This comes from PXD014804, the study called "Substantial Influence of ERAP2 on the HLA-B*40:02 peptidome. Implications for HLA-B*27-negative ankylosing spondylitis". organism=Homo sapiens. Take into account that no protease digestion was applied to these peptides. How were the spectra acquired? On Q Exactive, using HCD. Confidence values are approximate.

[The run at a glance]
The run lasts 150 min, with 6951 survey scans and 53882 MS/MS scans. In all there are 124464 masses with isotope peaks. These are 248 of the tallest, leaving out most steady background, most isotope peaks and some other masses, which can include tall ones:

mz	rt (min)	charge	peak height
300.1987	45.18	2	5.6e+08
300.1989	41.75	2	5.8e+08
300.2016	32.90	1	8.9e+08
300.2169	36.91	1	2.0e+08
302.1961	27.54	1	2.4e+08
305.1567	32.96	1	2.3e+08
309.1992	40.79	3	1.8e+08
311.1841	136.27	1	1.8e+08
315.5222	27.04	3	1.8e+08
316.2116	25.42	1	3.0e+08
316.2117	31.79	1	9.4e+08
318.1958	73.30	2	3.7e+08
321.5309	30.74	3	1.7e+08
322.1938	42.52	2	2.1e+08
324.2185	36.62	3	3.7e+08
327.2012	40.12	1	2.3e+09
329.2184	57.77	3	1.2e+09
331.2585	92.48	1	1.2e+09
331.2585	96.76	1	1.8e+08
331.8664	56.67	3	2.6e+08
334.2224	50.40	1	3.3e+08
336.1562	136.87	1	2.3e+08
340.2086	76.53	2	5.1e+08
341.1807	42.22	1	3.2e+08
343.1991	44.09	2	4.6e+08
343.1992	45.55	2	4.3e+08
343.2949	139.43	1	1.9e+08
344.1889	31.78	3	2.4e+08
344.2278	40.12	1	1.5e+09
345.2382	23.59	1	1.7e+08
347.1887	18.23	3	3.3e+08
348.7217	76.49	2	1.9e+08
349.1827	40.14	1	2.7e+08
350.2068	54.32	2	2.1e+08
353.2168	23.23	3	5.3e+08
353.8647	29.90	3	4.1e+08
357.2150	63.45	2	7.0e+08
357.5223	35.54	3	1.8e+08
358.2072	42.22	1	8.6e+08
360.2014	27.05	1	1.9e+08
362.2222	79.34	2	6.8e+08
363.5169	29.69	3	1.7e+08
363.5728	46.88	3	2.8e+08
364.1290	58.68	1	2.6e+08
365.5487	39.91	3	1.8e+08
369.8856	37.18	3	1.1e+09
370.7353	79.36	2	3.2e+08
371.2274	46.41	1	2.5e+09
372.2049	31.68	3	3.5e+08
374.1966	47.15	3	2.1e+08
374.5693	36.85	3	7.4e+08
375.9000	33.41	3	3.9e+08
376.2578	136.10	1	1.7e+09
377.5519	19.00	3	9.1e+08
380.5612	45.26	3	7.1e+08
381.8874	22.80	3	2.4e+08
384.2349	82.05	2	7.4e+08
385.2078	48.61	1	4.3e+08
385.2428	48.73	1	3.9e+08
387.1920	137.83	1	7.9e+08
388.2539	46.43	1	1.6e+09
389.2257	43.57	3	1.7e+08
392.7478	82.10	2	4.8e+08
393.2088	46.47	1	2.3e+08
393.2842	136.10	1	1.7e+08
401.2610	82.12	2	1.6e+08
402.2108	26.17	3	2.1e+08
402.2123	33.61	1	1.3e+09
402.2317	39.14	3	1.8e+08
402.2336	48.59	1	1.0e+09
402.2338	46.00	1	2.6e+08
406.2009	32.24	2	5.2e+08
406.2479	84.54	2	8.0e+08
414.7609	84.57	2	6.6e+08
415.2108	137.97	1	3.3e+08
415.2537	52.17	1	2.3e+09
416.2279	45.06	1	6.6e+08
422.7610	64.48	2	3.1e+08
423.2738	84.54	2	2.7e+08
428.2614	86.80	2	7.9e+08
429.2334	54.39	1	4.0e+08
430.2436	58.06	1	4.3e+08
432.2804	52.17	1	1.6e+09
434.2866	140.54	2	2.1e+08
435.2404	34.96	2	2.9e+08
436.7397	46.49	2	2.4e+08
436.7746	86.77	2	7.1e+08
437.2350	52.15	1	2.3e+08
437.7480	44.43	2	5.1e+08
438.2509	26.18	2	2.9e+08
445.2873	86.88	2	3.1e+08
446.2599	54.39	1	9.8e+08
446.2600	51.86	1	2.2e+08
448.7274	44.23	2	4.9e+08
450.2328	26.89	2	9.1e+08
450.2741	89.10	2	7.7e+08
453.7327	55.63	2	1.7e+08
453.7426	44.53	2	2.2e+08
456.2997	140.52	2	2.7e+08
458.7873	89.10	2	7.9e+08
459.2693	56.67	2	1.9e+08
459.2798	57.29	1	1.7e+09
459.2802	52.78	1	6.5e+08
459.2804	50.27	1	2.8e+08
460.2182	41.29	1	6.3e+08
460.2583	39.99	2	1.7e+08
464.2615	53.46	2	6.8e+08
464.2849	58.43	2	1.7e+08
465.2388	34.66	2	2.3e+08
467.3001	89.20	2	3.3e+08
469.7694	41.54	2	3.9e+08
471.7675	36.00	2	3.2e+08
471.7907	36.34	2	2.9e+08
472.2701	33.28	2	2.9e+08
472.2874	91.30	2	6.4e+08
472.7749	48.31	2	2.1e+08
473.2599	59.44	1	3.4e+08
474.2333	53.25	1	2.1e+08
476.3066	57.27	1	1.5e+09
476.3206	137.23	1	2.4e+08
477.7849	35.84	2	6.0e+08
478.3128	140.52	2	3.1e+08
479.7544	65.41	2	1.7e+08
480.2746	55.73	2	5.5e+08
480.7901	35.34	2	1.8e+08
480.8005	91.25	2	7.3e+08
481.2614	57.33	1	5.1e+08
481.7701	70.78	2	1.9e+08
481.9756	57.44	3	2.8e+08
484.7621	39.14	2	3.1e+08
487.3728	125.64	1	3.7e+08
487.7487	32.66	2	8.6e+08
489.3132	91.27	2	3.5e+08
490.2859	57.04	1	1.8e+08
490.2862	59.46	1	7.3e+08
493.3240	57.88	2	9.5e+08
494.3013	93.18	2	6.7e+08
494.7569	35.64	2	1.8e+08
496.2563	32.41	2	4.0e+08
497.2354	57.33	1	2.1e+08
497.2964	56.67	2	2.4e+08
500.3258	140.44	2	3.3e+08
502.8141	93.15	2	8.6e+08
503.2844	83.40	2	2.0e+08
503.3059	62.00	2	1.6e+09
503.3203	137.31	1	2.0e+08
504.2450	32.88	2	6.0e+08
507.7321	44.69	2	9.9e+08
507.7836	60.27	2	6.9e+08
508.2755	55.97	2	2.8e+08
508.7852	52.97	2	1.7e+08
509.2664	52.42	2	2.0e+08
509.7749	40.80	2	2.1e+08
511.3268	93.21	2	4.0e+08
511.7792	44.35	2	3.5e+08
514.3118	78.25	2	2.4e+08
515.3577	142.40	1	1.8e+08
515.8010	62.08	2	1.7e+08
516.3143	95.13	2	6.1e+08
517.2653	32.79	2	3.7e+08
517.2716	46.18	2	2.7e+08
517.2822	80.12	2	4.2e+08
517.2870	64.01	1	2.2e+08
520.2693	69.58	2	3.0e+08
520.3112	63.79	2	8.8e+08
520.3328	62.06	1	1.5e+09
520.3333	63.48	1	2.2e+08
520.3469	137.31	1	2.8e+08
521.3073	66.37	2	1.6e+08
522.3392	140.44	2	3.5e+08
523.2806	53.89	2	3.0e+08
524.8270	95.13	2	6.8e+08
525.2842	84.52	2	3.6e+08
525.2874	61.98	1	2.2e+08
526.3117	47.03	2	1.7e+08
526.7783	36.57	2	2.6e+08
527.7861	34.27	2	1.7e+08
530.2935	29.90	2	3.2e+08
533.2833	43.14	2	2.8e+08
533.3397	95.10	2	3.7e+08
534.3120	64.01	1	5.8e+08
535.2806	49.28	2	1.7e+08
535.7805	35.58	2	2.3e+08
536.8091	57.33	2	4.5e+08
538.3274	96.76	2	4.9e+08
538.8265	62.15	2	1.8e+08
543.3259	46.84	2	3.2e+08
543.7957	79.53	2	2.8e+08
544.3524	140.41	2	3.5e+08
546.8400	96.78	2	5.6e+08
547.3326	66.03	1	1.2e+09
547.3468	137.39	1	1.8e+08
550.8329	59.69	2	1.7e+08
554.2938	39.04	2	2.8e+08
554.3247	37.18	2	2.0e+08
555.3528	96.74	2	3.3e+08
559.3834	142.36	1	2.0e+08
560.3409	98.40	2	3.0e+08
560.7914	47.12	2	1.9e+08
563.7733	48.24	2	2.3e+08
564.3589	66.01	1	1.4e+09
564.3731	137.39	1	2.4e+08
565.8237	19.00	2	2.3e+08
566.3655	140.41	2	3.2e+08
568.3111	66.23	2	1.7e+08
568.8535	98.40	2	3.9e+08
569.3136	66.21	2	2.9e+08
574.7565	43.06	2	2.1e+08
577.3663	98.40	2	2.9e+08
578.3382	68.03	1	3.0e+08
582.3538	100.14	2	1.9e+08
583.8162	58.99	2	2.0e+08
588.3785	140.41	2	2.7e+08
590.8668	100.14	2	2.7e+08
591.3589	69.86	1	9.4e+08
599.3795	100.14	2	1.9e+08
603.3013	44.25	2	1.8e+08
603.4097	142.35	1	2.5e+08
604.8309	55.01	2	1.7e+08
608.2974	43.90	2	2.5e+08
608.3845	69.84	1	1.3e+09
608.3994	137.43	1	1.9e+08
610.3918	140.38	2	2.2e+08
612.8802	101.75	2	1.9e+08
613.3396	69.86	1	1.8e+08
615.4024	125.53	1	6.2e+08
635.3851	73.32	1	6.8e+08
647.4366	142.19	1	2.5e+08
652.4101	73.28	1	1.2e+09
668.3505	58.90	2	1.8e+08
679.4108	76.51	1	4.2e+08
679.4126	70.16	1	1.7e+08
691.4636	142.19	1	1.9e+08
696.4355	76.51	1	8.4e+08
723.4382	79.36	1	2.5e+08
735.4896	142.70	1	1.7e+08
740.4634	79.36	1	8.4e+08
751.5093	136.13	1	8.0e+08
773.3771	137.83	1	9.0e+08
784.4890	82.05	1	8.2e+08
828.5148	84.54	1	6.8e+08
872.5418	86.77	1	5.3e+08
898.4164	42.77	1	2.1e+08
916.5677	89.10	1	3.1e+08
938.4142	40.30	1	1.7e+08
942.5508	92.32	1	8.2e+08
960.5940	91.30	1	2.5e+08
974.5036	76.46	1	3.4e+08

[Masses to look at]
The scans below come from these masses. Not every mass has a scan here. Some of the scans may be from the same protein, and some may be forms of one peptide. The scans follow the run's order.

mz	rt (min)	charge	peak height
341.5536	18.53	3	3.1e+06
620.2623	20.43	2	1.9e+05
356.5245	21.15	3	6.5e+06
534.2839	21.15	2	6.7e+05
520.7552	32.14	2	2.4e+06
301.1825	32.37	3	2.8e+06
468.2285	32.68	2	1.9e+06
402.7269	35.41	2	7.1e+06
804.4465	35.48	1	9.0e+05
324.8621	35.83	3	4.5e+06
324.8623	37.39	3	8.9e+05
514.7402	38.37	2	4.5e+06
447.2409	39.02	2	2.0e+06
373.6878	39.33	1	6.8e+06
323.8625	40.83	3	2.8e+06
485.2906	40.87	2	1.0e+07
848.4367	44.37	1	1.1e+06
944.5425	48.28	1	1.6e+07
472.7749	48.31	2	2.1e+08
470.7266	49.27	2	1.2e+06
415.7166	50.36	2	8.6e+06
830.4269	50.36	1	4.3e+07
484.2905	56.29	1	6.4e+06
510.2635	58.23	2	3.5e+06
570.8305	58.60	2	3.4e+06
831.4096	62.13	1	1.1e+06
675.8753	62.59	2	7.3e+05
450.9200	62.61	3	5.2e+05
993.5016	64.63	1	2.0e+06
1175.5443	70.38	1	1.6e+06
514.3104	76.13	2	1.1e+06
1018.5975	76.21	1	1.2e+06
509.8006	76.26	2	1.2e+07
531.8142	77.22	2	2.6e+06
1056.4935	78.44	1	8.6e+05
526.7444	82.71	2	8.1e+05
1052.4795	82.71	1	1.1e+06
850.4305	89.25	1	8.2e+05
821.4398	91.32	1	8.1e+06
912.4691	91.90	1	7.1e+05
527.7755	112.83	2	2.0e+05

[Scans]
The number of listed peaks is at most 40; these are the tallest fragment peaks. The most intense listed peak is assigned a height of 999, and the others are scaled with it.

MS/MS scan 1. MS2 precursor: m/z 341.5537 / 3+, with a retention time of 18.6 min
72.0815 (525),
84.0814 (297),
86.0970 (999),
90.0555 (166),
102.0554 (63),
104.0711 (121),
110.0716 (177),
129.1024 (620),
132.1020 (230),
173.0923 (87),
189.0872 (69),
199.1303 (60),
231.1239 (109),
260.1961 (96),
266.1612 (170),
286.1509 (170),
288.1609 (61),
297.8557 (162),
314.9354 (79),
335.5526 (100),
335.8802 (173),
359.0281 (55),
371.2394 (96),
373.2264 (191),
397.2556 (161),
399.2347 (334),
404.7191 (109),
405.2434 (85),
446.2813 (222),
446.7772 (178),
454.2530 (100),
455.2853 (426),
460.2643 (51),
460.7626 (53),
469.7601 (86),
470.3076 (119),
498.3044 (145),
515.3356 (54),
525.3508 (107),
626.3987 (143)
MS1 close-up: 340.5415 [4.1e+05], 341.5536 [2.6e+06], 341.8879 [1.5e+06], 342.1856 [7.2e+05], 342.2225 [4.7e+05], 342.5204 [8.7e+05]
Top hit: RELVKHKL
Confidence in the match: 85%
Close rivals: RELVKHLK (confidence 10%)
Different peptides fit this precursor.
Protein: Serine/threonine-protein kinase RIO2 (RIOK2, Q9BVS4)
Peak assignments (top candidate): 72.0815 imm. V, 84.0814 imm. K-NH3, 86.0970 imm. L/I, 102.0554 imm. E, 110.0716 imm. H, 132.1020 y1, 199.1303 y3++, 260.1961 y2, 266.1612 internal KH, 286.1509 b2, 335.5526 precursor-H2O+++, 335.8802 precursor-NH3+++, 371.2394 a3, 373.2264 b6-H2O++, 397.2556 y3, 399.2347 b3, 446.2813 b7++, 470.3076 a4, 498.3044 b4, 525.3508 y4, 626.3987 b5

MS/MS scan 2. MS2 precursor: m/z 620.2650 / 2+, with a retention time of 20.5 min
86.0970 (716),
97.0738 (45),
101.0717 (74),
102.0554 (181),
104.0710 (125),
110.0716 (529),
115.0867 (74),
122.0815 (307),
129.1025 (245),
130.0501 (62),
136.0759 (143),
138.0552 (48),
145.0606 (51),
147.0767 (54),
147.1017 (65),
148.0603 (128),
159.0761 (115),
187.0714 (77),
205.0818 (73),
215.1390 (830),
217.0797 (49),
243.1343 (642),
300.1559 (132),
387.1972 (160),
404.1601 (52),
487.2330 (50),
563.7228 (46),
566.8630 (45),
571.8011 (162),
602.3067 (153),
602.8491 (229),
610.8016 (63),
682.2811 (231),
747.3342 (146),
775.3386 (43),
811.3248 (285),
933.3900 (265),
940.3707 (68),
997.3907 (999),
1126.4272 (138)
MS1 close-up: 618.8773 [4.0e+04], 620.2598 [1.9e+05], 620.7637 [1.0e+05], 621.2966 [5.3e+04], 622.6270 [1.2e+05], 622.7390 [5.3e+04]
Top hit: LEGEESRM(ox)SGE
Confidence in the match: 98%
Protein: Keratin, type II cytoskeletal 1b (KRT77, Q7Z794) (or a close relative), a common contaminant
Peak assignments: 86.0970 imm. L/I, 102.0554 imm. E, 130.0501 y1-H2O, 145.0606 internal SG, 148.0603 y1, 187.0714 y2-H2O, 205.0818 y2, 215.1390 a2, 217.0797 internal ES, 243.1343 b2, 300.1559 b3, 563.7228 y10++, 682.2811 y6, 811.3248 y7, 933.3900 y9-CH4SO, 940.3707 y8, 997.3907 y9, 1126.4272 y10

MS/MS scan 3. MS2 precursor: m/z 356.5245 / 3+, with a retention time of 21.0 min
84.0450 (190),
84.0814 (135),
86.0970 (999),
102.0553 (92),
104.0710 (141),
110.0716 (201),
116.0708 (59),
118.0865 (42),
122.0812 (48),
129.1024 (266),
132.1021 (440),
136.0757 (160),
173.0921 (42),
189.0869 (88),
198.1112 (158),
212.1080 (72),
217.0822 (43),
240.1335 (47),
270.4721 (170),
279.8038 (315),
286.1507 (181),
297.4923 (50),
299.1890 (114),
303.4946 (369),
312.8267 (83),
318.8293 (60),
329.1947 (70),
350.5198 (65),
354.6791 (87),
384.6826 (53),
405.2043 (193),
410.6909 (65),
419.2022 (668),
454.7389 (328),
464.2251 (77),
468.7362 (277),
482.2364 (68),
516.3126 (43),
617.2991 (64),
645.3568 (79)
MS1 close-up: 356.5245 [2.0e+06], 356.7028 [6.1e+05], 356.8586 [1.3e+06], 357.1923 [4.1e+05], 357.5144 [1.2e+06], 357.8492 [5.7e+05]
Top hit: REHEREVL
Confidence in the match: 85%
Close rivals: REHEREVI (confidence 15%)
I/L variants: identical fragment masses.
Protein: Stathmin-3 (STMN3, Q9NZ72) (or a close relative)
Peak assignments (top candidate): 84.0450 imm. E-H2O, 86.0970 imm. L/I, 102.0553 imm. E, 110.0716 imm. H, 132.1021 y1, 212.1080 b3++, 286.1507 b2, 350.5198 precursor-H2O+++, 354.6791 b5++, 410.6909 b6-NH3++, 419.2022 b6++, 468.7362 b7++, 516.3126 y4, 645.3568 y5

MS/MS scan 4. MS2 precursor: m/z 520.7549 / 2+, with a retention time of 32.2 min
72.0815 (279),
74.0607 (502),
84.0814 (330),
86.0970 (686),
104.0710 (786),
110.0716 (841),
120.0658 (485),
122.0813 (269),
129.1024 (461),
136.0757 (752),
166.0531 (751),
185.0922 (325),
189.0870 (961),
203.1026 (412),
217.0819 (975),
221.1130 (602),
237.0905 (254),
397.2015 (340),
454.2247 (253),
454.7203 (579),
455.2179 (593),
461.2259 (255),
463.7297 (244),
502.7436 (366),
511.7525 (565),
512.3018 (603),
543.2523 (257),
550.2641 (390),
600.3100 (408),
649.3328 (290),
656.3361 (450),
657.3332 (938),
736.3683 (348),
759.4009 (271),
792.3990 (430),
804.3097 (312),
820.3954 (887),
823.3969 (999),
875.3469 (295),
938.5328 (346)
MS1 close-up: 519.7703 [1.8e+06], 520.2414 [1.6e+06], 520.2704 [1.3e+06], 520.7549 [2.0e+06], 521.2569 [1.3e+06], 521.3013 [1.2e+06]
Top hit: RESVQGYTT
Confidence in the match: 99%
Protein: Ubiquitin carboxyl-terminal hydrolase 10 (USP10, Q14694)
Peak assignments: 72.0815 imm. V, 74.0607 imm. T, 120.0658 y1, 136.0757 imm. Y, 203.1026 y2-H2O, 221.1130 y2, 461.2259 b8++, 511.7525 precursor-H2O++, 600.3100 b5, 657.3332 b6, 792.3990 a7, 820.3954 b7

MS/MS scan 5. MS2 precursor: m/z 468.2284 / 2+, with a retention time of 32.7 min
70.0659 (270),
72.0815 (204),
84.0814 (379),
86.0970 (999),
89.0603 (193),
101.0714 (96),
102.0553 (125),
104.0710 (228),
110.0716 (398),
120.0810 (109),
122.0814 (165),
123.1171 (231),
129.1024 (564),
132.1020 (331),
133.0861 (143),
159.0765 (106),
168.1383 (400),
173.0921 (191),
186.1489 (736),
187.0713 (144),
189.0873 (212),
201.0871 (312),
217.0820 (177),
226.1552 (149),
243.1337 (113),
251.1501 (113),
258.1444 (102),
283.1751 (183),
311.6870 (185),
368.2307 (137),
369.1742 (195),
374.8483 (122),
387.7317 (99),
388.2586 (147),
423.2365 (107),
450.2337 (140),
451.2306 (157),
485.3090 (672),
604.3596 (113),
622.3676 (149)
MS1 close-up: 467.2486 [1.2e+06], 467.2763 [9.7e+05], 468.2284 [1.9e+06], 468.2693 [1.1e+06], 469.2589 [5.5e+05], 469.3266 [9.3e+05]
Top hit: GDM(ox)EVKQL
Confidence in the match: 90%
Protein: Stathmin-3 (STMN3, Q9NZ72)
Peak assignments: 72.0815 imm. V, 84.0814 imm. K-NH3, 86.0970 imm. L/I, 101.0714 imm. Q, 102.0553 imm. E, 132.1020 y1, 243.1337 y2-NH3, 388.2586 y3

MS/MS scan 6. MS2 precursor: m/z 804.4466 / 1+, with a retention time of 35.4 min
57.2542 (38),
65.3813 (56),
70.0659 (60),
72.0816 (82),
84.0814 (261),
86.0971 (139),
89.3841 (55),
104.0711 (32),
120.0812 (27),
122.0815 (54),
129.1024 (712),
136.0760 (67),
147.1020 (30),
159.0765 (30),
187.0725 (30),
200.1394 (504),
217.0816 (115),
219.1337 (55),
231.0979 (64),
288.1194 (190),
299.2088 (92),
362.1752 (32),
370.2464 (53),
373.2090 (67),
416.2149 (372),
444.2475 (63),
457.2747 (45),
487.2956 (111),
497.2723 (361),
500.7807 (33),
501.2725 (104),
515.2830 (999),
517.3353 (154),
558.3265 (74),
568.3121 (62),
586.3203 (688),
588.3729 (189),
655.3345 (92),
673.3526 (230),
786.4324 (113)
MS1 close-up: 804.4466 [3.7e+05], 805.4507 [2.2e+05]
Top hit: SEAKVASL
Confidence in the match: 99%
Protein: Coiled-coil domain-containing protein 34 (CCDC34, Q96HJ3)
Peak assignments: 72.0816 imm. V, 84.0814 imm. K-NH3, 86.0971 imm. L/I, 159.0765 internal AS, 200.1394 internal AK, 217.0816 b2, 219.1337 y2, 288.1194 b3, 299.2088 internal AKV, 370.2464 internal AKVA, 416.2149 b4, 497.2723 b5-H2O, 515.2830 b5, 517.3353 y5, 558.3265 a6, 568.3121 b6-H2O, 586.3203 b6, 588.3729 y6, 673.3526 b7, 786.4324 precursor-H2O

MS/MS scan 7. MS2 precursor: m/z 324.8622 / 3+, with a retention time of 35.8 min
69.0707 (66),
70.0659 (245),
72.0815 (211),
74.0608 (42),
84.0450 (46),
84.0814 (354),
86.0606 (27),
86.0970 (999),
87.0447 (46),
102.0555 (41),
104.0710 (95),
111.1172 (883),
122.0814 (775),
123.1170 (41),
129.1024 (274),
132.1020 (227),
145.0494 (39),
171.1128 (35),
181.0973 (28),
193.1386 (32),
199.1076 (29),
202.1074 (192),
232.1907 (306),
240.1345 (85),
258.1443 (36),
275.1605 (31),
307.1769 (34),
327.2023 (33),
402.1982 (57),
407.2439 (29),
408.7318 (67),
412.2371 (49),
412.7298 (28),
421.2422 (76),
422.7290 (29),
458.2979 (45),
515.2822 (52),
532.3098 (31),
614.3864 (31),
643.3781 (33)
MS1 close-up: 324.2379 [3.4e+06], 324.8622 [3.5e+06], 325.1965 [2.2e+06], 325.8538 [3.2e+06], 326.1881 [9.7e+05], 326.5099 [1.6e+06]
Top hit: KESGLKPTL
Confidence in the match: 99%
Protein: Zinc finger protein 106 (ZNF106, Q9H2Y7)
Peak assignments: 70.0659 imm. P, 74.0608 imm. T, 84.0450 imm. E-H2O, 84.0814 imm. K-NH3, 86.0970 imm. L/I, 102.0555 imm. E, 132.1020 y1, 240.1345 b2-H2O, 258.1443 b2, 327.2023 internal KPT, 402.1982 b4, 412.2371 b8-H2O++, 412.7298 b8-NH3++, 421.2422 b8++, 458.2979 y4, 515.2822 b5, 643.3781 b6

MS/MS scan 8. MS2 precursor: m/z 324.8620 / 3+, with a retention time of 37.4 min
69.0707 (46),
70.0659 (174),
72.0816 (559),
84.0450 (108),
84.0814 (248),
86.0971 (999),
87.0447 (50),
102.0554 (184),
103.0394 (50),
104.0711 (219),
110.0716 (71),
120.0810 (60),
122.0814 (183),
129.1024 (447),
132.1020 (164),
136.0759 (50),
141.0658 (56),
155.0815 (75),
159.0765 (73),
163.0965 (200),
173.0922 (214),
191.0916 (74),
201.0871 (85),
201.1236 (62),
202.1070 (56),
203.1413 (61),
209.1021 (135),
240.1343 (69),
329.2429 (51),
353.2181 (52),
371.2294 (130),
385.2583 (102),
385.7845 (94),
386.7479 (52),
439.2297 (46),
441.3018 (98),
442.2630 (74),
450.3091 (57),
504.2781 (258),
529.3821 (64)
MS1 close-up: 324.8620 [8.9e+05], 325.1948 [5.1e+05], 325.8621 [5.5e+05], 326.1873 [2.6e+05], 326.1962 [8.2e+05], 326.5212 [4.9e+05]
Top hit: AEVDKVKAL
Confidence in the match: 90%
Protein: ATP-dependent RNA helicase DHX30 (DHX30, Q7L2E3)
Peak assignments: 72.0816 imm. V, 84.0450 imm. E-H2O, 84.0814 imm. K-NH3, 86.0971 imm. L/I, 102.0554 imm. E, 132.1020 y1, 173.0922 a2, 201.0871 b2, 203.1413 y2, 386.7479 y7++, 442.2630 y8-H2O++

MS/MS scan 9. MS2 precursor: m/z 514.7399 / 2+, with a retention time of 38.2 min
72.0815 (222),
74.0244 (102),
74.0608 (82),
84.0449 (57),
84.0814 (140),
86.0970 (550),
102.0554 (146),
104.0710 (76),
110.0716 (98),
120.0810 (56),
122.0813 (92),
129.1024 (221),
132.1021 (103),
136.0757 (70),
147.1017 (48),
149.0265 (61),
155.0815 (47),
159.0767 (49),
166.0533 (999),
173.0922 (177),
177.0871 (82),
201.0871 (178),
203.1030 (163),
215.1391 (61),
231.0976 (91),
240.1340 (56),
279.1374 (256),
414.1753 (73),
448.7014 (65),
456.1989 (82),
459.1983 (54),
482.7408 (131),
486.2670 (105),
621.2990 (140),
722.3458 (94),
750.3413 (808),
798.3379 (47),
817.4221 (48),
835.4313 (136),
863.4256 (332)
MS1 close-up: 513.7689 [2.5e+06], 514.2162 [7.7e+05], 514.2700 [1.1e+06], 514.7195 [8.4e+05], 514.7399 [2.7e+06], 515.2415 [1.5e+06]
Top hit: REYTAEIM(ox)
Confidence in the match: 85%
Protein: Actin-related protein 3 (ACTR3, P61158)
Peak assignments: 74.0608 imm. T, 84.0449 imm. E-H2O, 86.0970 imm. L/I, 102.0554 imm. E, 136.0757 imm. Y, 155.0815 internal TA-H2O, 166.0533 y1, 173.0922 internal TA, 201.0871 internal AE, 215.1391 y2-CH4SO, 279.1374 y2, 482.7408 precursor-CH4SO++, 621.2990 b5, 722.3458 a6, 750.3413 b6, 835.4313 a7, 863.4256 b7

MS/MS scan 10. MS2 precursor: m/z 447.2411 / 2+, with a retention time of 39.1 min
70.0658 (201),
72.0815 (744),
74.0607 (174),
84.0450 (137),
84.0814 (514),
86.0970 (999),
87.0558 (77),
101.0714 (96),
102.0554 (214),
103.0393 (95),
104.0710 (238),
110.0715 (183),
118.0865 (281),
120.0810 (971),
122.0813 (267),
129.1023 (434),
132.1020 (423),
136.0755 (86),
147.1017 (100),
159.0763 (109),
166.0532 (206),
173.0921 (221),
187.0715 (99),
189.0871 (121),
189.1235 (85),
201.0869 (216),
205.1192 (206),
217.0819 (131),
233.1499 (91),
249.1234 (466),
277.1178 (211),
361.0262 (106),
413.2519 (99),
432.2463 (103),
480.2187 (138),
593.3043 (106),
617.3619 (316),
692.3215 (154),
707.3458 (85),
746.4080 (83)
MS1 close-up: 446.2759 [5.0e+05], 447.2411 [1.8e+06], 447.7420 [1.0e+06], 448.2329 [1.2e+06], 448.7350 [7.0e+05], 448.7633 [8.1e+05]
Top hit: FEGKQVSV
Confidence in the match: 99%
Protein: IQ motif and SEC7 domain-containing protein 1 (IQSEC1, Q6DN90)
Peak assignments: 72.0815 imm. V, 84.0450 imm. E-H2O, 84.0814 imm. K-NH3, 101.0714 imm. Q, 102.0554 imm. E, 118.0865 y1, 120.0810 imm. F, 205.1192 y2, 249.1234 a2, 277.1178 b2, 413.2519 internal GKQV, 432.2463 y4, 617.3619 y6, 746.4080 y7

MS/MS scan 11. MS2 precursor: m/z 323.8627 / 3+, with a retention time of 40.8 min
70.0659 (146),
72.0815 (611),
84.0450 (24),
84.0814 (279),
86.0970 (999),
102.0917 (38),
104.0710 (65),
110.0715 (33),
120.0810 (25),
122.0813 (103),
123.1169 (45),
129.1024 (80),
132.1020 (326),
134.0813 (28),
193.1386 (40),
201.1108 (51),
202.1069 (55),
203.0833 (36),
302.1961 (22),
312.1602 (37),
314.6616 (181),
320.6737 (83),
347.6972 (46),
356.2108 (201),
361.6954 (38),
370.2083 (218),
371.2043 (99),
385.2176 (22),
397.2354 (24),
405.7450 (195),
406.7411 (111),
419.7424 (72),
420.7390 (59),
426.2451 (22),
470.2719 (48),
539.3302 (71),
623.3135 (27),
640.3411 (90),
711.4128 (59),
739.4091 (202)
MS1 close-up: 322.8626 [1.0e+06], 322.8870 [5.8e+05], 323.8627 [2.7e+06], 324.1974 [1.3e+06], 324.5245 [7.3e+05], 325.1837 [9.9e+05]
Top hit: KERPEVVL
Confidence in the match: 90%
Protein: Inositol hexakisphosphate kinase 2 (IP6K2, Q9UHH9)
Peak assignments: 70.0659 imm. P, 72.0815 imm. V, 84.0450 imm. E-H2O, 84.0814 imm. K-NH3, 86.0970 imm. L/I, 132.1020 y1, 312.1602 b5-NH3++, 320.6737 b5++, 361.6954 b6-NH3++, 370.2083 b6++, 419.7424 b7++, 623.3135 b5-NH3, 640.3411 b5, 711.4128 a6, 739.4091 b6

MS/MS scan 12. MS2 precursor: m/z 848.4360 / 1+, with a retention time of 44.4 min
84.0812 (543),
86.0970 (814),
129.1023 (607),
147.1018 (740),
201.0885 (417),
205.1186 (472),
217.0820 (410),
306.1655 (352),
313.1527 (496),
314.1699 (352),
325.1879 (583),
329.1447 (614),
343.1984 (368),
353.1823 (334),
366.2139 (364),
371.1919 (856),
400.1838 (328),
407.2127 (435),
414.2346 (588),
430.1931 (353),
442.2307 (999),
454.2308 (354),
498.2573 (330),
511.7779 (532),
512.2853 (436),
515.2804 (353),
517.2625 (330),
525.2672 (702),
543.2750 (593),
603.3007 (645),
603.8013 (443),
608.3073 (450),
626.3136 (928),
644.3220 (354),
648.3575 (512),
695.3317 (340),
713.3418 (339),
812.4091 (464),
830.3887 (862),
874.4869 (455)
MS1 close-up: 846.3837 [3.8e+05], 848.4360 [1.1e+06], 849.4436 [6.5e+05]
Top hit: AEIGATTSV
Confidence in the match: 99%
Protein: Aconitate hydratase, mitochondrial (ACO2, Q99798)
Peak assignments: 86.0970 imm. L/I, 201.0885 b2, 205.1186 y2, 306.1655 y3, 314.1699 b3, 343.1984 a4, 353.1823 b4-H2O, 371.1919 b4, 407.2127 y4, 414.2346 a5, 442.2307 b5, 515.2804 a6, 517.2625 y6-H2O, 525.2672 b6-H2O, 543.2750 b6, 626.3136 b7-H2O, 644.3220 b7, 648.3575 y7, 713.3418 b8-H2O

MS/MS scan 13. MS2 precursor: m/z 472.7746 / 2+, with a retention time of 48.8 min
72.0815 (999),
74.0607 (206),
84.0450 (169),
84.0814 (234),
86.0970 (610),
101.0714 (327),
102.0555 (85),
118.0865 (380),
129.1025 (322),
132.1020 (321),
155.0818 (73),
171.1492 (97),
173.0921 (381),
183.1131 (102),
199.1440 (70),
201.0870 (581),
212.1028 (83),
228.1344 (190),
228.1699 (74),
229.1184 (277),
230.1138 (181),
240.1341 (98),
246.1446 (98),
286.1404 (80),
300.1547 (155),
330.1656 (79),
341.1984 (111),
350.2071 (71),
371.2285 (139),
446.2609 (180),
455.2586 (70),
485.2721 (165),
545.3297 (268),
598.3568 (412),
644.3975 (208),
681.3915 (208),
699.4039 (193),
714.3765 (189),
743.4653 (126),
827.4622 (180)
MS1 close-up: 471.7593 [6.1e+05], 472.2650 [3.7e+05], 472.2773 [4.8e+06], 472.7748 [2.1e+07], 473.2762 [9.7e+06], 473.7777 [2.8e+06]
Top hit: KEIGGLTQV
Confidence in the match: 80%
Close rivals: KELNLTNI (confidence 15%)
Different peptides fit this precursor.
Protein: AT-rich interactive domain-containing protein 1A (ARID1A, O14497), if the peptide is right
Peak assignments (top candidate): 72.0815 imm. V, 74.0607 imm. T, 84.0450 imm. E-H2O, 84.0814 imm. K-NH3, 86.0970 imm. L/I, 101.0714 imm. Q, 102.0555 imm. E, 118.0865 y1, 212.1028 internal TQ-H2O, 228.1344 y2-H2O, 229.1184 y2-NH3, 230.1138 internal TQ, 240.1341 b2-H2O, 246.1446 y2, 300.1547 internal EIG, 330.1656 y3-NH3, 341.1984 b7-H2O++, 350.2071 b7++, 371.2285 b3, 485.2721 b5, 598.3568 b6, 681.3915 b7-H2O, 699.4039 b7, 827.4622 b8

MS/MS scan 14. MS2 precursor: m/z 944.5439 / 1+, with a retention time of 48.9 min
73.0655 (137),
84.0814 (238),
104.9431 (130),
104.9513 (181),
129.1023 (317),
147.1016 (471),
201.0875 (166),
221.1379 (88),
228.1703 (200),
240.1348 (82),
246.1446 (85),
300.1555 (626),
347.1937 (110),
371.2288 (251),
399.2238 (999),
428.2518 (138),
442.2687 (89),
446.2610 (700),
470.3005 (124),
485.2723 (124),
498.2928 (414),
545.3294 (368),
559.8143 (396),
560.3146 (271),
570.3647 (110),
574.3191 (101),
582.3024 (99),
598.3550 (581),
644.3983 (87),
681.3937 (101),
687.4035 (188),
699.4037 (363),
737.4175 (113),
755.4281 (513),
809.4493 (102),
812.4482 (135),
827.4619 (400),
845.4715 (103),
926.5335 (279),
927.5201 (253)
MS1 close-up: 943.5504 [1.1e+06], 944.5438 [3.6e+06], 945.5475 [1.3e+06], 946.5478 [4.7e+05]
Top hit: KEIGGLTQV
Confidence in the match: 99%
Protein: AT-rich interactive domain-containing protein 1A (ARID1A, O14497)
Peak assignments: 84.0814 imm. K-NH3, 246.1446 y2, 300.1555 internal EIG, 347.1937 y3, 371.2288 b3, 428.2518 b4, 442.2687 y4-H2O, 485.2723 b5, 570.3647 a6, 574.3191 y6, 598.3550 b6, 681.3937 b7-H2O, 687.4035 y7, 699.4037 b7, 809.4493 b8-H2O, 827.4619 b8, 926.5335 precursor-H2O, 927.5201 precursor-NH3

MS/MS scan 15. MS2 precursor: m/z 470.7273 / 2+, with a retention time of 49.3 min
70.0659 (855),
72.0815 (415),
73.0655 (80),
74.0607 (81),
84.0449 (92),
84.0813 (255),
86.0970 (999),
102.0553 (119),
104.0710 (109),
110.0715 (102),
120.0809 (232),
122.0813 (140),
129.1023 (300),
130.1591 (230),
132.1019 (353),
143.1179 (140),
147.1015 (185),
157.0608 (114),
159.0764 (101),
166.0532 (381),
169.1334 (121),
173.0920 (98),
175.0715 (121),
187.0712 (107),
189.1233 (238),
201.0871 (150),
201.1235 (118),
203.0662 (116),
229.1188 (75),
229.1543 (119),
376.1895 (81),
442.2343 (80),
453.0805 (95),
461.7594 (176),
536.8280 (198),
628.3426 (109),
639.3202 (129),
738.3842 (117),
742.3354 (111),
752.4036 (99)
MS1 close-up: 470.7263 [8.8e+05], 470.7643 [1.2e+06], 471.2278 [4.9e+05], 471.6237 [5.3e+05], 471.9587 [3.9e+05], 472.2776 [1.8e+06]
Top hit: SDFKSPIM(ox)
Confidence in the match: 90%
Protein: Rab11 family-interacting protein 1 (RAB11FIP1, Q6WKZ4)
Peak assignments: 70.0659 imm. P, 84.0813 imm. K-NH3, 86.0970 imm. L/I, 102.0553 y1-CH4SO, 120.0809 imm. F, 166.0532 y1, 175.0715 a2, 203.0662 b2, 376.1895 y3, 738.3842 y6

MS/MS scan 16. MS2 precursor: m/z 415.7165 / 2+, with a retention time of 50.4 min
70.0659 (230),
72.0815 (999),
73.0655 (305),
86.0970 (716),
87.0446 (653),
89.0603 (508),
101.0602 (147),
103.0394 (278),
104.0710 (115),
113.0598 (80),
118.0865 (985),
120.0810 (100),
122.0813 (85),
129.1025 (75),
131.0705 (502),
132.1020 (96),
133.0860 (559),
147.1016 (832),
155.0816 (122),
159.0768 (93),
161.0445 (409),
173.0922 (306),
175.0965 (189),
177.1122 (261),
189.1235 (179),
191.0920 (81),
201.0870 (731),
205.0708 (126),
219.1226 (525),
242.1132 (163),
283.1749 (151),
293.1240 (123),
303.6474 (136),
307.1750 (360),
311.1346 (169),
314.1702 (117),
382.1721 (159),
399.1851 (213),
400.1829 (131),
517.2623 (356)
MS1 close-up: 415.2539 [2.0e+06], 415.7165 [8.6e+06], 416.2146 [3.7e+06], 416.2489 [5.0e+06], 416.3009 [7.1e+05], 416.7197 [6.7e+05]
Top hit: AELPGSSAV
Confidence in the match: 99%
Protein: Raftlin (RFTN1, Q14699)
Peak assignments: 70.0659 imm. P, 72.0815 imm. V, 86.0970 imm. L/I, 118.0865 y1, 173.0922 a2, 189.1235 y2, 201.0870 b2, 242.1132 internal PGS, 314.1702 b3, 400.1829 internal PGSSA, 517.2623 y6

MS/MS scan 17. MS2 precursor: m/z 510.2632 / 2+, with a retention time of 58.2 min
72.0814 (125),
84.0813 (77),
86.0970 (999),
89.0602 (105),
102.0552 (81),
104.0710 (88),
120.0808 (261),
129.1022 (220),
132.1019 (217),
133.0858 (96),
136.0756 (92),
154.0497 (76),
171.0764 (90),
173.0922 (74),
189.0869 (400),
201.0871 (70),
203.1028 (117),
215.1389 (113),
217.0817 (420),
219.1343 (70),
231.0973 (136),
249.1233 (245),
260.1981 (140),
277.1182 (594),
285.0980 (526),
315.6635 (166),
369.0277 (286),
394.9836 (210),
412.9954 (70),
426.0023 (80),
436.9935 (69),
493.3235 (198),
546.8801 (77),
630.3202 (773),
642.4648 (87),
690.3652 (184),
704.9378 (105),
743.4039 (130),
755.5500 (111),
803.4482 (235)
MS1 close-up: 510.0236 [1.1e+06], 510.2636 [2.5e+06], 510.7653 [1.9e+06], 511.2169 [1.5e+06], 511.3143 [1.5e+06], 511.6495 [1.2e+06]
Top hit: SEIDESVKL
Confidence in the match: 90%
Protein: Nischarin (NISCH, Q9Y2I1)
Peak assignments: 72.0814 imm. V, 84.0813 imm. K-NH3, 86.0970 imm. L/I, 102.0552 imm. E, 132.1019 y1, 189.0869 a2, 215.1389 y4-NH3++, 217.0817 b2, 260.1981 y2, 690.3652 y6, 803.4482 y7

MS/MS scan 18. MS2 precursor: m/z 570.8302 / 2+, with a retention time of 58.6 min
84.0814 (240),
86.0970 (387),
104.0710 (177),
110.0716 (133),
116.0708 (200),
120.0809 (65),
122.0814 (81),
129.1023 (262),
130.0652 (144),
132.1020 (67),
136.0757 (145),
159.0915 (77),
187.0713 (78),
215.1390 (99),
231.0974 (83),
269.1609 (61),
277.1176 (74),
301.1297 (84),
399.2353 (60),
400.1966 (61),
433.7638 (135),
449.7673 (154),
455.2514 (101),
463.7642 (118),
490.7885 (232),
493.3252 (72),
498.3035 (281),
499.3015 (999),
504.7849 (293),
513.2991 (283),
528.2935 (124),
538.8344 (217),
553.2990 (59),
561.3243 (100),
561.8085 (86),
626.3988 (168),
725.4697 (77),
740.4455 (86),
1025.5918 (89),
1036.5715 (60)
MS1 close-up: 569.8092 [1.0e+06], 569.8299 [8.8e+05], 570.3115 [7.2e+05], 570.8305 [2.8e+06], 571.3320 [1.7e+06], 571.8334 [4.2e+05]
Top hit: RELVKNWVP
Confidence in the match: 99%
Protein: Cytochrome b-c1 complex subunit 10 (UQCR11, O14957)
Peak assignments: 84.0814 imm. K-NH3, 86.0970 imm. L/I, 116.0708 y1, 159.0915 imm. W, 215.1390 y2, 399.2353 b3, 400.1966 internal NWV, 455.2514 b7-NH3++, 463.7642 b7++, 498.3035 b4, 504.7849 b8-NH3++, 513.2991 b8++, 528.2935 internal VKNW, 626.3988 b5, 740.4455 b6, 1025.5918 b8

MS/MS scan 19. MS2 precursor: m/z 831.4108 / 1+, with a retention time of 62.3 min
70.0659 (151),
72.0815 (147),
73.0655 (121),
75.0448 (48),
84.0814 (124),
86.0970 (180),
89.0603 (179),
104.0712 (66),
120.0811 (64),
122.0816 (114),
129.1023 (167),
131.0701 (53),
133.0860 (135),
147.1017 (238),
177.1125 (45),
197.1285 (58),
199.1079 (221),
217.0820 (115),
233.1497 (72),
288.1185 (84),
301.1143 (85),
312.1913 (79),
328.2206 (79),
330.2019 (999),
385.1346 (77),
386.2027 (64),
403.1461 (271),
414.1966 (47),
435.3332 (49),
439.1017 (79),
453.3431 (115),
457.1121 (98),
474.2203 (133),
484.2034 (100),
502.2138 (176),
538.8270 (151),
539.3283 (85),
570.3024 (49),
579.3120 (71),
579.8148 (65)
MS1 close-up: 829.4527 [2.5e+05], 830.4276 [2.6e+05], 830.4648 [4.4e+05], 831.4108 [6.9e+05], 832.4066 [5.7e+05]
Top hit: SEADVPTL
Confidence in the match: 98%
Protein: Transient receptor potential cation channel subfamily M member 2 (TRPM2, O94759)
Peak assignments: 70.0659 imm. P, 72.0815 imm. V, 86.0970 imm. L/I, 197.1285 internal VP, 199.1079 internal PT, 217.0820 b2, 233.1497 y2, 288.1185 b3, 312.1913 y3-H2O, 330.2019 y3, 385.1346 b4-H2O, 403.1461 b4, 474.2203 a5, 484.2034 b5-H2O, 502.2138 b5

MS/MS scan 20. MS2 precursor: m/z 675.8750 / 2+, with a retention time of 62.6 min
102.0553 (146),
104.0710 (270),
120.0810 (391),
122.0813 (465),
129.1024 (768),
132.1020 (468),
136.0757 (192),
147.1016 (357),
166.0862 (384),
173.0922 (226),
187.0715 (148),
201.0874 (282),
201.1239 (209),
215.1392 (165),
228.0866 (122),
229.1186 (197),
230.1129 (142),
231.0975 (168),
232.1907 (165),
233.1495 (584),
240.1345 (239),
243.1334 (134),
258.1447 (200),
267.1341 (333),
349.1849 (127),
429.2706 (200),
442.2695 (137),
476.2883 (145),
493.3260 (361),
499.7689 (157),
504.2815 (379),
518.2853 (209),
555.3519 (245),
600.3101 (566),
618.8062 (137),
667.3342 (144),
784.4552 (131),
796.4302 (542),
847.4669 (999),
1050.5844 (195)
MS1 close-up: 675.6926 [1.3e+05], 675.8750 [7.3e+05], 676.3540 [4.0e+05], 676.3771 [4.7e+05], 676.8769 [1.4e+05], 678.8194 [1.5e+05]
Top hit: KEFVPGVKYGNI
Confidence in the match: 90%
Protein: Polyadenylate-binding protein-interacting protein 2 (PAIP2, Q9BPZ3)
Peak assignments: 102.0553 imm. E, 120.0810 imm. F, 132.1020 y1, 136.0757 imm. Y, 229.1186 y2-NH3, 240.1345 b2-H2O, 258.1447 b2, 349.1849 internal KYG, 476.2883 a4, 504.2815 b4, 847.4669 y8

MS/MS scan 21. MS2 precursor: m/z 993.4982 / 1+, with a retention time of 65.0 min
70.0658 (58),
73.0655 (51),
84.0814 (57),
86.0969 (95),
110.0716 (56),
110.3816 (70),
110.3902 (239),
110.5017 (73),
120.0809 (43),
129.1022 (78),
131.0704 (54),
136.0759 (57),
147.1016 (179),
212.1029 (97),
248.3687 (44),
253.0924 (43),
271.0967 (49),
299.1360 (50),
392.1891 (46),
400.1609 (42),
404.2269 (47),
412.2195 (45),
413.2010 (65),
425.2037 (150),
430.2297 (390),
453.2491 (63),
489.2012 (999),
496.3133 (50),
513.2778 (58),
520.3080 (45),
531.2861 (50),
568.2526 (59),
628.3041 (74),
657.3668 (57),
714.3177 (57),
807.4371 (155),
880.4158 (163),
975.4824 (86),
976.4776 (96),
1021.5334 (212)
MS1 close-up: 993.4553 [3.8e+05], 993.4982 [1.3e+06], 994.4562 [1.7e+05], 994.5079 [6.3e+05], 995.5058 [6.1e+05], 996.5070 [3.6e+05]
Top hit: GEAVRDFSL
Confidence in the match: 90%
Protein: Transient receptor potential cation channel subfamily M member 2 (TRPM2, O94759)
Peak assignments: 86.0969 imm. L/I, 120.0809 imm. F, 513.2778 b5, 628.3041 b6, 807.4371 y7, 975.4824 precursor-H2O, 976.4776 precursor-NH3

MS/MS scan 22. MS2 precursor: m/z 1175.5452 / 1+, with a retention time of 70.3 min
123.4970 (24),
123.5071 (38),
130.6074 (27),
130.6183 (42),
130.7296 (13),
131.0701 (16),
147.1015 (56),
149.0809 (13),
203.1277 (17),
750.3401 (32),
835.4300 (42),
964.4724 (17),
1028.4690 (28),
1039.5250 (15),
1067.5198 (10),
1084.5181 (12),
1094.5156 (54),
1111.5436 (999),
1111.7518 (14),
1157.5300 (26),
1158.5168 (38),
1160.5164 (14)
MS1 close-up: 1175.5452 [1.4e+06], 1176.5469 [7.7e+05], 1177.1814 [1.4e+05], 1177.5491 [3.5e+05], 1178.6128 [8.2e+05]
Top hit: REYTAEIM(ox)F
Confidence in the match: 60%
Protein: Actin-related protein 3 (ACTR3, P61158), if the peptide is right
Peak assignments: 750.3401 b6, 1111.5436 precursor-CH4SO, 1157.5300 precursor-H2O, 1158.5168 precursor-NH3

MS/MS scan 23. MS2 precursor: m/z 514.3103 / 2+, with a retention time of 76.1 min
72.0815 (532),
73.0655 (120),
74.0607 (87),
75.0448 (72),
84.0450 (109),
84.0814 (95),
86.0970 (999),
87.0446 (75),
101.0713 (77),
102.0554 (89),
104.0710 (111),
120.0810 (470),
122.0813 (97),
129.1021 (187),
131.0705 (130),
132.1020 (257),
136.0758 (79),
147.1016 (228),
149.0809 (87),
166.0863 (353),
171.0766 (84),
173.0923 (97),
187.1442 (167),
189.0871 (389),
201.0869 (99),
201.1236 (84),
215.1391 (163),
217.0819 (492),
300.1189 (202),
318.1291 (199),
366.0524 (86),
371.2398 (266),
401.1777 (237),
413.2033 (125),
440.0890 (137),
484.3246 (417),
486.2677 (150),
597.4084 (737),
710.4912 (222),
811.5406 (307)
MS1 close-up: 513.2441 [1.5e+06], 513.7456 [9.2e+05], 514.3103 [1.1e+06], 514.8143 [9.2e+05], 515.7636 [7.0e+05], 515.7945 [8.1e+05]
Top hit: SETLIIPRV
Confidence in the match: 95%
Protein: Nesprin-2 (SYNE2, Q8WXH0)
Peak assignments: 72.0815 imm. V, 74.0607 imm. T, 84.0450 imm. E-H2O, 86.0970 imm. L/I, 102.0554 imm. E, 187.1442 internal TL-CO, 189.0871 a2, 215.1391 internal TL, 217.0819 b2, 300.1189 b3-H2O, 318.1291 b3, 371.2398 y3, 413.2033 b4-H2O, 484.3246 y4, 597.4084 y5, 710.4912 y6, 811.5406 y7

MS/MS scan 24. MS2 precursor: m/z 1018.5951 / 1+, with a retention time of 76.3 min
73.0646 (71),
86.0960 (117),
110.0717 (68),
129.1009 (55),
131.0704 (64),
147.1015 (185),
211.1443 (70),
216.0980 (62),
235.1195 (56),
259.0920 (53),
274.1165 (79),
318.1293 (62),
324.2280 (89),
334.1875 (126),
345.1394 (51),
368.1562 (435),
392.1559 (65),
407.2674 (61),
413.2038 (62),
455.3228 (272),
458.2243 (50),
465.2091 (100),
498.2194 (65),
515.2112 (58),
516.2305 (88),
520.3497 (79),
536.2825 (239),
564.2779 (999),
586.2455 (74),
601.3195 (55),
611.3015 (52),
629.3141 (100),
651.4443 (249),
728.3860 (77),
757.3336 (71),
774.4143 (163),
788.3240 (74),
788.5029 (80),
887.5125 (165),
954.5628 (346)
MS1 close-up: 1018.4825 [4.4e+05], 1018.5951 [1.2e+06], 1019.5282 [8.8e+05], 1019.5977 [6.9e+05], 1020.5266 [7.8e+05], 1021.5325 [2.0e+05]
Top hit: TEHPVPIIL
Confidence in the match: 99%
Protein: Serine/threonine-protein kinase LMTK2 (LMTK2, Q8IWU2)
Peak assignments: 86.0960 imm. L/I, 110.0717 imm. H, 211.1443 internal PI, 235.1195 internal HP, 324.2280 internal PII, 334.1875 internal HPV, 368.1562 b3, 407.2674 internal PVPI, 455.3228 y4, 465.2091 b4, 520.3497 internal PVPII, 536.2825 a5, 564.2779 b5, 651.4443 y6, 774.4143 b7, 788.5029 y7

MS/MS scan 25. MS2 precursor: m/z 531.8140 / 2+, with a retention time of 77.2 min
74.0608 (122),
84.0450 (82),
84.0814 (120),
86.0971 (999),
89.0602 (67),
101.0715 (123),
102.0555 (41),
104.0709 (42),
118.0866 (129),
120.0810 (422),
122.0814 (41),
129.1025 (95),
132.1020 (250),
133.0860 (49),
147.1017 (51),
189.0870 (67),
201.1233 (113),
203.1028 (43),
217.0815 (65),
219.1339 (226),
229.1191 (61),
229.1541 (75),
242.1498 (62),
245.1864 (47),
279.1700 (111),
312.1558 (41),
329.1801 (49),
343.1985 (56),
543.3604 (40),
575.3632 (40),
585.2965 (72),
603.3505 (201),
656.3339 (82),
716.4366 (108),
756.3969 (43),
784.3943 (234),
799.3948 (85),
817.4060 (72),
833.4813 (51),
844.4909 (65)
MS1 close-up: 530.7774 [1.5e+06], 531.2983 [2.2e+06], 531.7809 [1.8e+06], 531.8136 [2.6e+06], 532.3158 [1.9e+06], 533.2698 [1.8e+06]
Top hit: KDVFIIQTV
Confidence in the match: 99%
Protein: Phosphoribosyl pyrophosphate synthase-associated protein 2 (PRPSAP2, O60256)
Peak assignments: 74.0608 imm. T, 84.0450 imm. Q-NH3, 84.0814 imm. K-NH3, 86.0971 imm. L/I, 101.0715 imm. Q, 118.0866 y1, 120.0810 imm. F, 201.1233 y2-H2O, 219.1339 y2, 242.1498 internal IQ, 329.1801 y3-H2O, 343.1985 b3, 603.3505 b5, 716.4366 b6, 844.4909 b7

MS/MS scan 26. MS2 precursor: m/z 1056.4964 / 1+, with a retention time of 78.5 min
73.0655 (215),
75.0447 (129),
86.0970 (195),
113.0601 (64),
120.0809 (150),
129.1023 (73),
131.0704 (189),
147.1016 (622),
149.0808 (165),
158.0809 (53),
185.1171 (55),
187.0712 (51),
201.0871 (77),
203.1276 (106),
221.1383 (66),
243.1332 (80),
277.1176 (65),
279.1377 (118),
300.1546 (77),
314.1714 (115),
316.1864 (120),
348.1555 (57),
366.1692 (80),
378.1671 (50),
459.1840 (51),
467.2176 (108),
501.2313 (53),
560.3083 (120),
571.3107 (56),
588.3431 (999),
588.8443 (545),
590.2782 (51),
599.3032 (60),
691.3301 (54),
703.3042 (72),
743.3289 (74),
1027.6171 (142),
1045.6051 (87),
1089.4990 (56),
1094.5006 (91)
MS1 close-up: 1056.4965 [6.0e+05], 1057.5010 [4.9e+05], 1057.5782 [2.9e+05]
Top hit: AEIFETSM(ox)L
Confidence in the match: 99%
Protein: Tyrosine-protein kinase JAK1 (JAK1, P23458)
Peak assignments: 86.0970 imm. L/I, 120.0809 imm. F, 201.0871 b2, 279.1377 y2, 314.1714 b3, 366.1692 y3, 467.2176 y4, 590.2782 b5, 691.3301 b6, 743.3289 y6

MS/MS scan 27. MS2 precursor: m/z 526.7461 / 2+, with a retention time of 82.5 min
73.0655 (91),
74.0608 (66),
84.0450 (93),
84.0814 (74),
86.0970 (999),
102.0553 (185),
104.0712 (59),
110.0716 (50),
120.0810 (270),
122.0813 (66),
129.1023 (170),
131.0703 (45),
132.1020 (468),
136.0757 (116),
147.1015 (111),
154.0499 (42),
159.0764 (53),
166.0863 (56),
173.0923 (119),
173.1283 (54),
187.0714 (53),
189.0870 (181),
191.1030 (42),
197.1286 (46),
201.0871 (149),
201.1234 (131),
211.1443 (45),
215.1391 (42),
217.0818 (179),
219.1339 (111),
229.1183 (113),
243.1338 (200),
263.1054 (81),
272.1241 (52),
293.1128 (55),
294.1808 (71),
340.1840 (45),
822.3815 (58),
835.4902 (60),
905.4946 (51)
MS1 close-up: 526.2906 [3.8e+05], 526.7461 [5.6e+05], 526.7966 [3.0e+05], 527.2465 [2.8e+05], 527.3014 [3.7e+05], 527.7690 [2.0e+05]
Top hit: SEYSDPLEL
Confidence in the match: 85%
Protein: Leukocyte immunoglobulin-like receptor subfamily A member 2 (LILRA2, Q8N149)
Peak assignments: 84.0450 imm. E-H2O, 86.0970 imm. L/I, 102.0553 imm. E, 132.1020 y1, 136.0757 imm. Y, 189.0870 a2, 211.1443 internal PL, 217.0818 b2, 243.1338 y2-H2O, 293.1128 internal EY, 340.1840 internal PLE

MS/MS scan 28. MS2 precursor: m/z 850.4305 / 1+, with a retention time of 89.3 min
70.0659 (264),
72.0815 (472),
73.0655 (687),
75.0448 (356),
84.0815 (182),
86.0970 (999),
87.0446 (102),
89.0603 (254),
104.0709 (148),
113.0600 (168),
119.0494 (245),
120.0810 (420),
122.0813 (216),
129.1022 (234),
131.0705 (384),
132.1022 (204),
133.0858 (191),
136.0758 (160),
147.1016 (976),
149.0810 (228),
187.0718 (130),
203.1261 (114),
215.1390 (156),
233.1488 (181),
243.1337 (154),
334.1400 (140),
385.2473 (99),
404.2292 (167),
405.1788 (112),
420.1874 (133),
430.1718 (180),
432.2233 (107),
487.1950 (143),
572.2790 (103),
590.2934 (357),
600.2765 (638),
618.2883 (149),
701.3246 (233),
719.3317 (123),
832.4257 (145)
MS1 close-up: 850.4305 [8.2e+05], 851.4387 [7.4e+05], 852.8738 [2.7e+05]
Top hit: GEGGFGLTL
Confidence in the match: 90%
Protein: Rhophilin-1 (RHPN1, Q8TCX5)
Peak assignments: 86.0970 imm. L/I, 120.0810 imm. F, 132.1022 y1, 187.0718 b2, 215.1390 y2-H2O, 233.1488 y2, 385.2473 y4-H2O, 430.1718 b5-H2O, 487.1950 b6-H2O, 590.2934 a7, 600.2765 b7-H2O, 618.2883 b7, 701.3246 b8-H2O, 719.3317 b8, 832.4257 precursor-H2O

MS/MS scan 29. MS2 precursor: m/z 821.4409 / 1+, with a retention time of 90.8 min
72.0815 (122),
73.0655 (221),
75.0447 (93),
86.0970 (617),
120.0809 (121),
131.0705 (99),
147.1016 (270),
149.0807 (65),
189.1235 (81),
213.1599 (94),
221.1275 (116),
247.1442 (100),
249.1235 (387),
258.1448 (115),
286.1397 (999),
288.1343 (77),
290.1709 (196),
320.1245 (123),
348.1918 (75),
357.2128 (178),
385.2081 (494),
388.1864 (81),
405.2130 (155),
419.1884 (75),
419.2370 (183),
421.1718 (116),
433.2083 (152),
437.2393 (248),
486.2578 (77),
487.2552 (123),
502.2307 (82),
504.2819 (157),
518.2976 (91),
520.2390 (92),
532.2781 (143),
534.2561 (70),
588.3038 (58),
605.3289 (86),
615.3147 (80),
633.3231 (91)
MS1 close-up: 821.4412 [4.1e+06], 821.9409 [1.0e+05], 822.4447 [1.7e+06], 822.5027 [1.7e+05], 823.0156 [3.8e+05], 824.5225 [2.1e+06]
Top hit: GDIVFTGL
Confidence in the match: 98%
Protein: Transient receptor potential cation channel subfamily M member 2 (TRPM2, O94759)
Peak assignments: 72.0815 imm. V, 86.0970 imm. L/I, 120.0809 imm. F, 189.1235 y2, 213.1599 internal IV, 221.1275 internal FT-CO, 247.1442 internal VF, 249.1235 internal FT, 258.1448 a3, 286.1397 b3, 290.1709 y3, 348.1918 internal VFT, 357.2128 a4, 385.2081 b4, 405.2130 internal VFTG, 437.2393 y4, 504.2819 a5, 518.2976 y5-H2O, 532.2781 b5, 605.3289 a6, 615.3147 b6-H2O, 633.3231 b6

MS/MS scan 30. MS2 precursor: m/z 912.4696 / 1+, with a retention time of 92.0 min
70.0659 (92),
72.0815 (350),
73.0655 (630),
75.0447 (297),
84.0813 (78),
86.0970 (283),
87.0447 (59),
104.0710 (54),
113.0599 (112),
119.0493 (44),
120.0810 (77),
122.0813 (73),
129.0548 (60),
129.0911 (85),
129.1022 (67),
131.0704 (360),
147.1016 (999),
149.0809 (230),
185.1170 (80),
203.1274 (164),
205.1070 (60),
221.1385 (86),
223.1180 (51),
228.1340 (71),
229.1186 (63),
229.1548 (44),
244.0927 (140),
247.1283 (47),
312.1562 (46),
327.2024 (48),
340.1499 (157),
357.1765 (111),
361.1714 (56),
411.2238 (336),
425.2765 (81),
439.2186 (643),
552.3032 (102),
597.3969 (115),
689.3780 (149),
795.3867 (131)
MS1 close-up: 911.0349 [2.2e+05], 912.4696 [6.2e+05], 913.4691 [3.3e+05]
Top hit: (pyro)-QDIVLNEV
Confidence in the match: 99%
Protein: DNA polymerase beta (POLB, P06746)
Peak assignments: 72.0815 imm. V, 86.0970 imm. L/I, 229.1186 y2-H2O, 247.1283 y2, 312.1562 a3, 327.2024 internal VLN, 340.1499 b3, 357.1765 internal LNE, 361.1714 y3, 411.2238 a4, 439.2186 b4, 552.3032 b5, 795.3867 b7

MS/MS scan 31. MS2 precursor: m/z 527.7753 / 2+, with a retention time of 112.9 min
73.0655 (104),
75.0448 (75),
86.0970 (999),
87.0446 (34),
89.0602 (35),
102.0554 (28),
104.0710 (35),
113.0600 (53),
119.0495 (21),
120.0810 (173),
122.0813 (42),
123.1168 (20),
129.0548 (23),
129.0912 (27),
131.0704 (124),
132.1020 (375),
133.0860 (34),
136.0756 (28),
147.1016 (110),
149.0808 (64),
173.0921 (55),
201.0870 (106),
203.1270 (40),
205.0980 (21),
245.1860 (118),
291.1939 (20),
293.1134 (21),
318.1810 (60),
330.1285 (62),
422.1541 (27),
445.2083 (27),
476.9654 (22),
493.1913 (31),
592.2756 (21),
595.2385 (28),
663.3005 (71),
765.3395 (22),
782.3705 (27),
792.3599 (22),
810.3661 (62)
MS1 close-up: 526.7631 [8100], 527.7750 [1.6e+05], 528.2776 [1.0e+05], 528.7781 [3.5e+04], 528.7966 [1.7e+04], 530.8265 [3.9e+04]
Top hit: AEEYLGFIL
Confidence in the match: 99%
Protein: Ubiquitin carboxyl-terminal hydrolase 10 (USP10, Q14694)
Peak assignments: 86.0970 imm. L/I, 102.0554 imm. E, 120.0810 imm. F, 132.1020 y1, 136.0756 imm. Y, 173.0921 a2, 201.0870 b2, 205.0980 internal GF, 245.1860 y2, 293.1134 internal EY, 318.1810 internal LGF, 330.1285 b3, 422.1541 internal EEY, 493.1913 b4, 663.3005 b6, 782.3705 a7, 792.3599 b7-H2O, 810.3661 b7

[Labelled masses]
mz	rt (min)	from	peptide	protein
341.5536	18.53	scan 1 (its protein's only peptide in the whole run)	RELVKHKL	RIOK2 (rests on one peptide)
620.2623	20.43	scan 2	LEGEESRM(ox)SGE	KRT77 (or a close relative), a contaminant
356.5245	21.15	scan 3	REHEREVL	STMN3 (or a close relative)
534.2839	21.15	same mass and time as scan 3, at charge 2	REHEREVL	STMN3 (or a close relative)
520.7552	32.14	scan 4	RESVQGYTT	USP10
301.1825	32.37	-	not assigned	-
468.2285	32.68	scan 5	GDM(ox)EVKQL	STMN3
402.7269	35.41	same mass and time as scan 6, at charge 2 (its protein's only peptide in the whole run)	SEAKVASL	CCDC34 (rests on one peptide)
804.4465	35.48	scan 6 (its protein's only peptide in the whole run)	SEAKVASL	CCDC34 (rests on one peptide)
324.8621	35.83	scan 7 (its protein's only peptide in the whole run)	KESGLKPTL	ZNF106 (rests on one peptide)
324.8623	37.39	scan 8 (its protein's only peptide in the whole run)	AEVDKVKAL	DHX30 (rests on one peptide)
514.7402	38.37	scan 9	REYTAEIM(ox)	ACTR3
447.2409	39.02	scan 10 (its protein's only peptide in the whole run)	FEGKQVSV	IQSEC1 (rests on one peptide)
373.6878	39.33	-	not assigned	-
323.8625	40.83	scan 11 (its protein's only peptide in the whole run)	KERPEVVL	IP6K2 (rests on one peptide)
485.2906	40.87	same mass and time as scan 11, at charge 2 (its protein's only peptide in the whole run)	KERPEVVL	IP6K2 (rests on one peptide)
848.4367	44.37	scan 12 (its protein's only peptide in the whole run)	AEIGATTSV	ACO2 (rests on one peptide)
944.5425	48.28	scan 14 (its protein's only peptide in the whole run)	KEIGGLTQV	ARID1A (rests on one peptide)
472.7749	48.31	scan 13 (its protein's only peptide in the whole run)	KEIGGLTQV (uncertain)	ARID1A, if the peptide is right (rests on one peptide)
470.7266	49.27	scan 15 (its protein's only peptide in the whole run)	SDFKSPIM(ox)	RAB11FIP1 (rests on one peptide)
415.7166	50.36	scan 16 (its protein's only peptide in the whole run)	AELPGSSAV	RFTN1 (rests on one peptide)
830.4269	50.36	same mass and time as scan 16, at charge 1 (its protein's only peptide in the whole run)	AELPGSSAV	RFTN1 (rests on one peptide)
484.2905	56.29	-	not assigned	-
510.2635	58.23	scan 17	SEIDESVKL	NISCH
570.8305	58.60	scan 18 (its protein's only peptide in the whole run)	RELVKNWVP	UQCR11 (rests on one peptide)
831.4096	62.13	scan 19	SEADVPTL	TRPM2
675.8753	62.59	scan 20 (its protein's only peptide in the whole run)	KEFVPGVKYGNI	PAIP2 (rests on one peptide)
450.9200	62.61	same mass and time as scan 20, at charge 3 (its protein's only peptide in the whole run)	KEFVPGVKYGNI	PAIP2 (rests on one peptide)
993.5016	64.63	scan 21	GEAVRDFSL	TRPM2
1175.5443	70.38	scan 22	REYTAEIM(ox)F (uncertain)	ACTR3, if the peptide is right
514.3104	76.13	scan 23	SETLIIPRV	SYNE2
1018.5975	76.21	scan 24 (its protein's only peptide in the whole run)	TEHPVPIIL	LMTK2 (rests on one peptide)
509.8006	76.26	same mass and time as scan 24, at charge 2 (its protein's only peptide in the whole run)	TEHPVPIIL	LMTK2 (rests on one peptide)
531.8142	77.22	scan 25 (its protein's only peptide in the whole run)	KDVFIIQTV	PRPSAP2 (rests on one peptide)
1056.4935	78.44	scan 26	AEIFETSM(ox)L	JAK1
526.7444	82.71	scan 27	SEYSDPLEL	LILRA2
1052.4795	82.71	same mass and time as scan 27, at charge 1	SEYSDPLEL	LILRA2
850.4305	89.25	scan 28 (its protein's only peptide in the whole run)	GEGGFGLTL	RHPN1 (rests on one peptide)
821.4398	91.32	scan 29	GDIVFTGL	TRPM2
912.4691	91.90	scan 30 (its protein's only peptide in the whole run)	(pyro)-QDIVLNEV	POLB (rests on one peptide)
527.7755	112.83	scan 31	AEEYLGFIL	USP10

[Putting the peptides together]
- Scans 3 and 5: 2 peptides of Stathmin-3 (STMN3, Q9NZ72). These scans cover residues 38-45 and 111-118 of its 180 residues. 1 of the peptides could also come from a close relative.
- Scans 4 and 31: 2 peptides of Ubiquitin carboxyl-terminal hydrolase 10 (USP10, Q14694). These scans cover residues 524-532 and 653-661 of its 798 residues.
- Scans 19, 21 and 29: 3 peptides of Transient receptor potential cation channel subfamily M member 2 (TRPM2, O94759). These scans cover residues 128-135, 219-227 and 1205-1212 of its 1503 residues.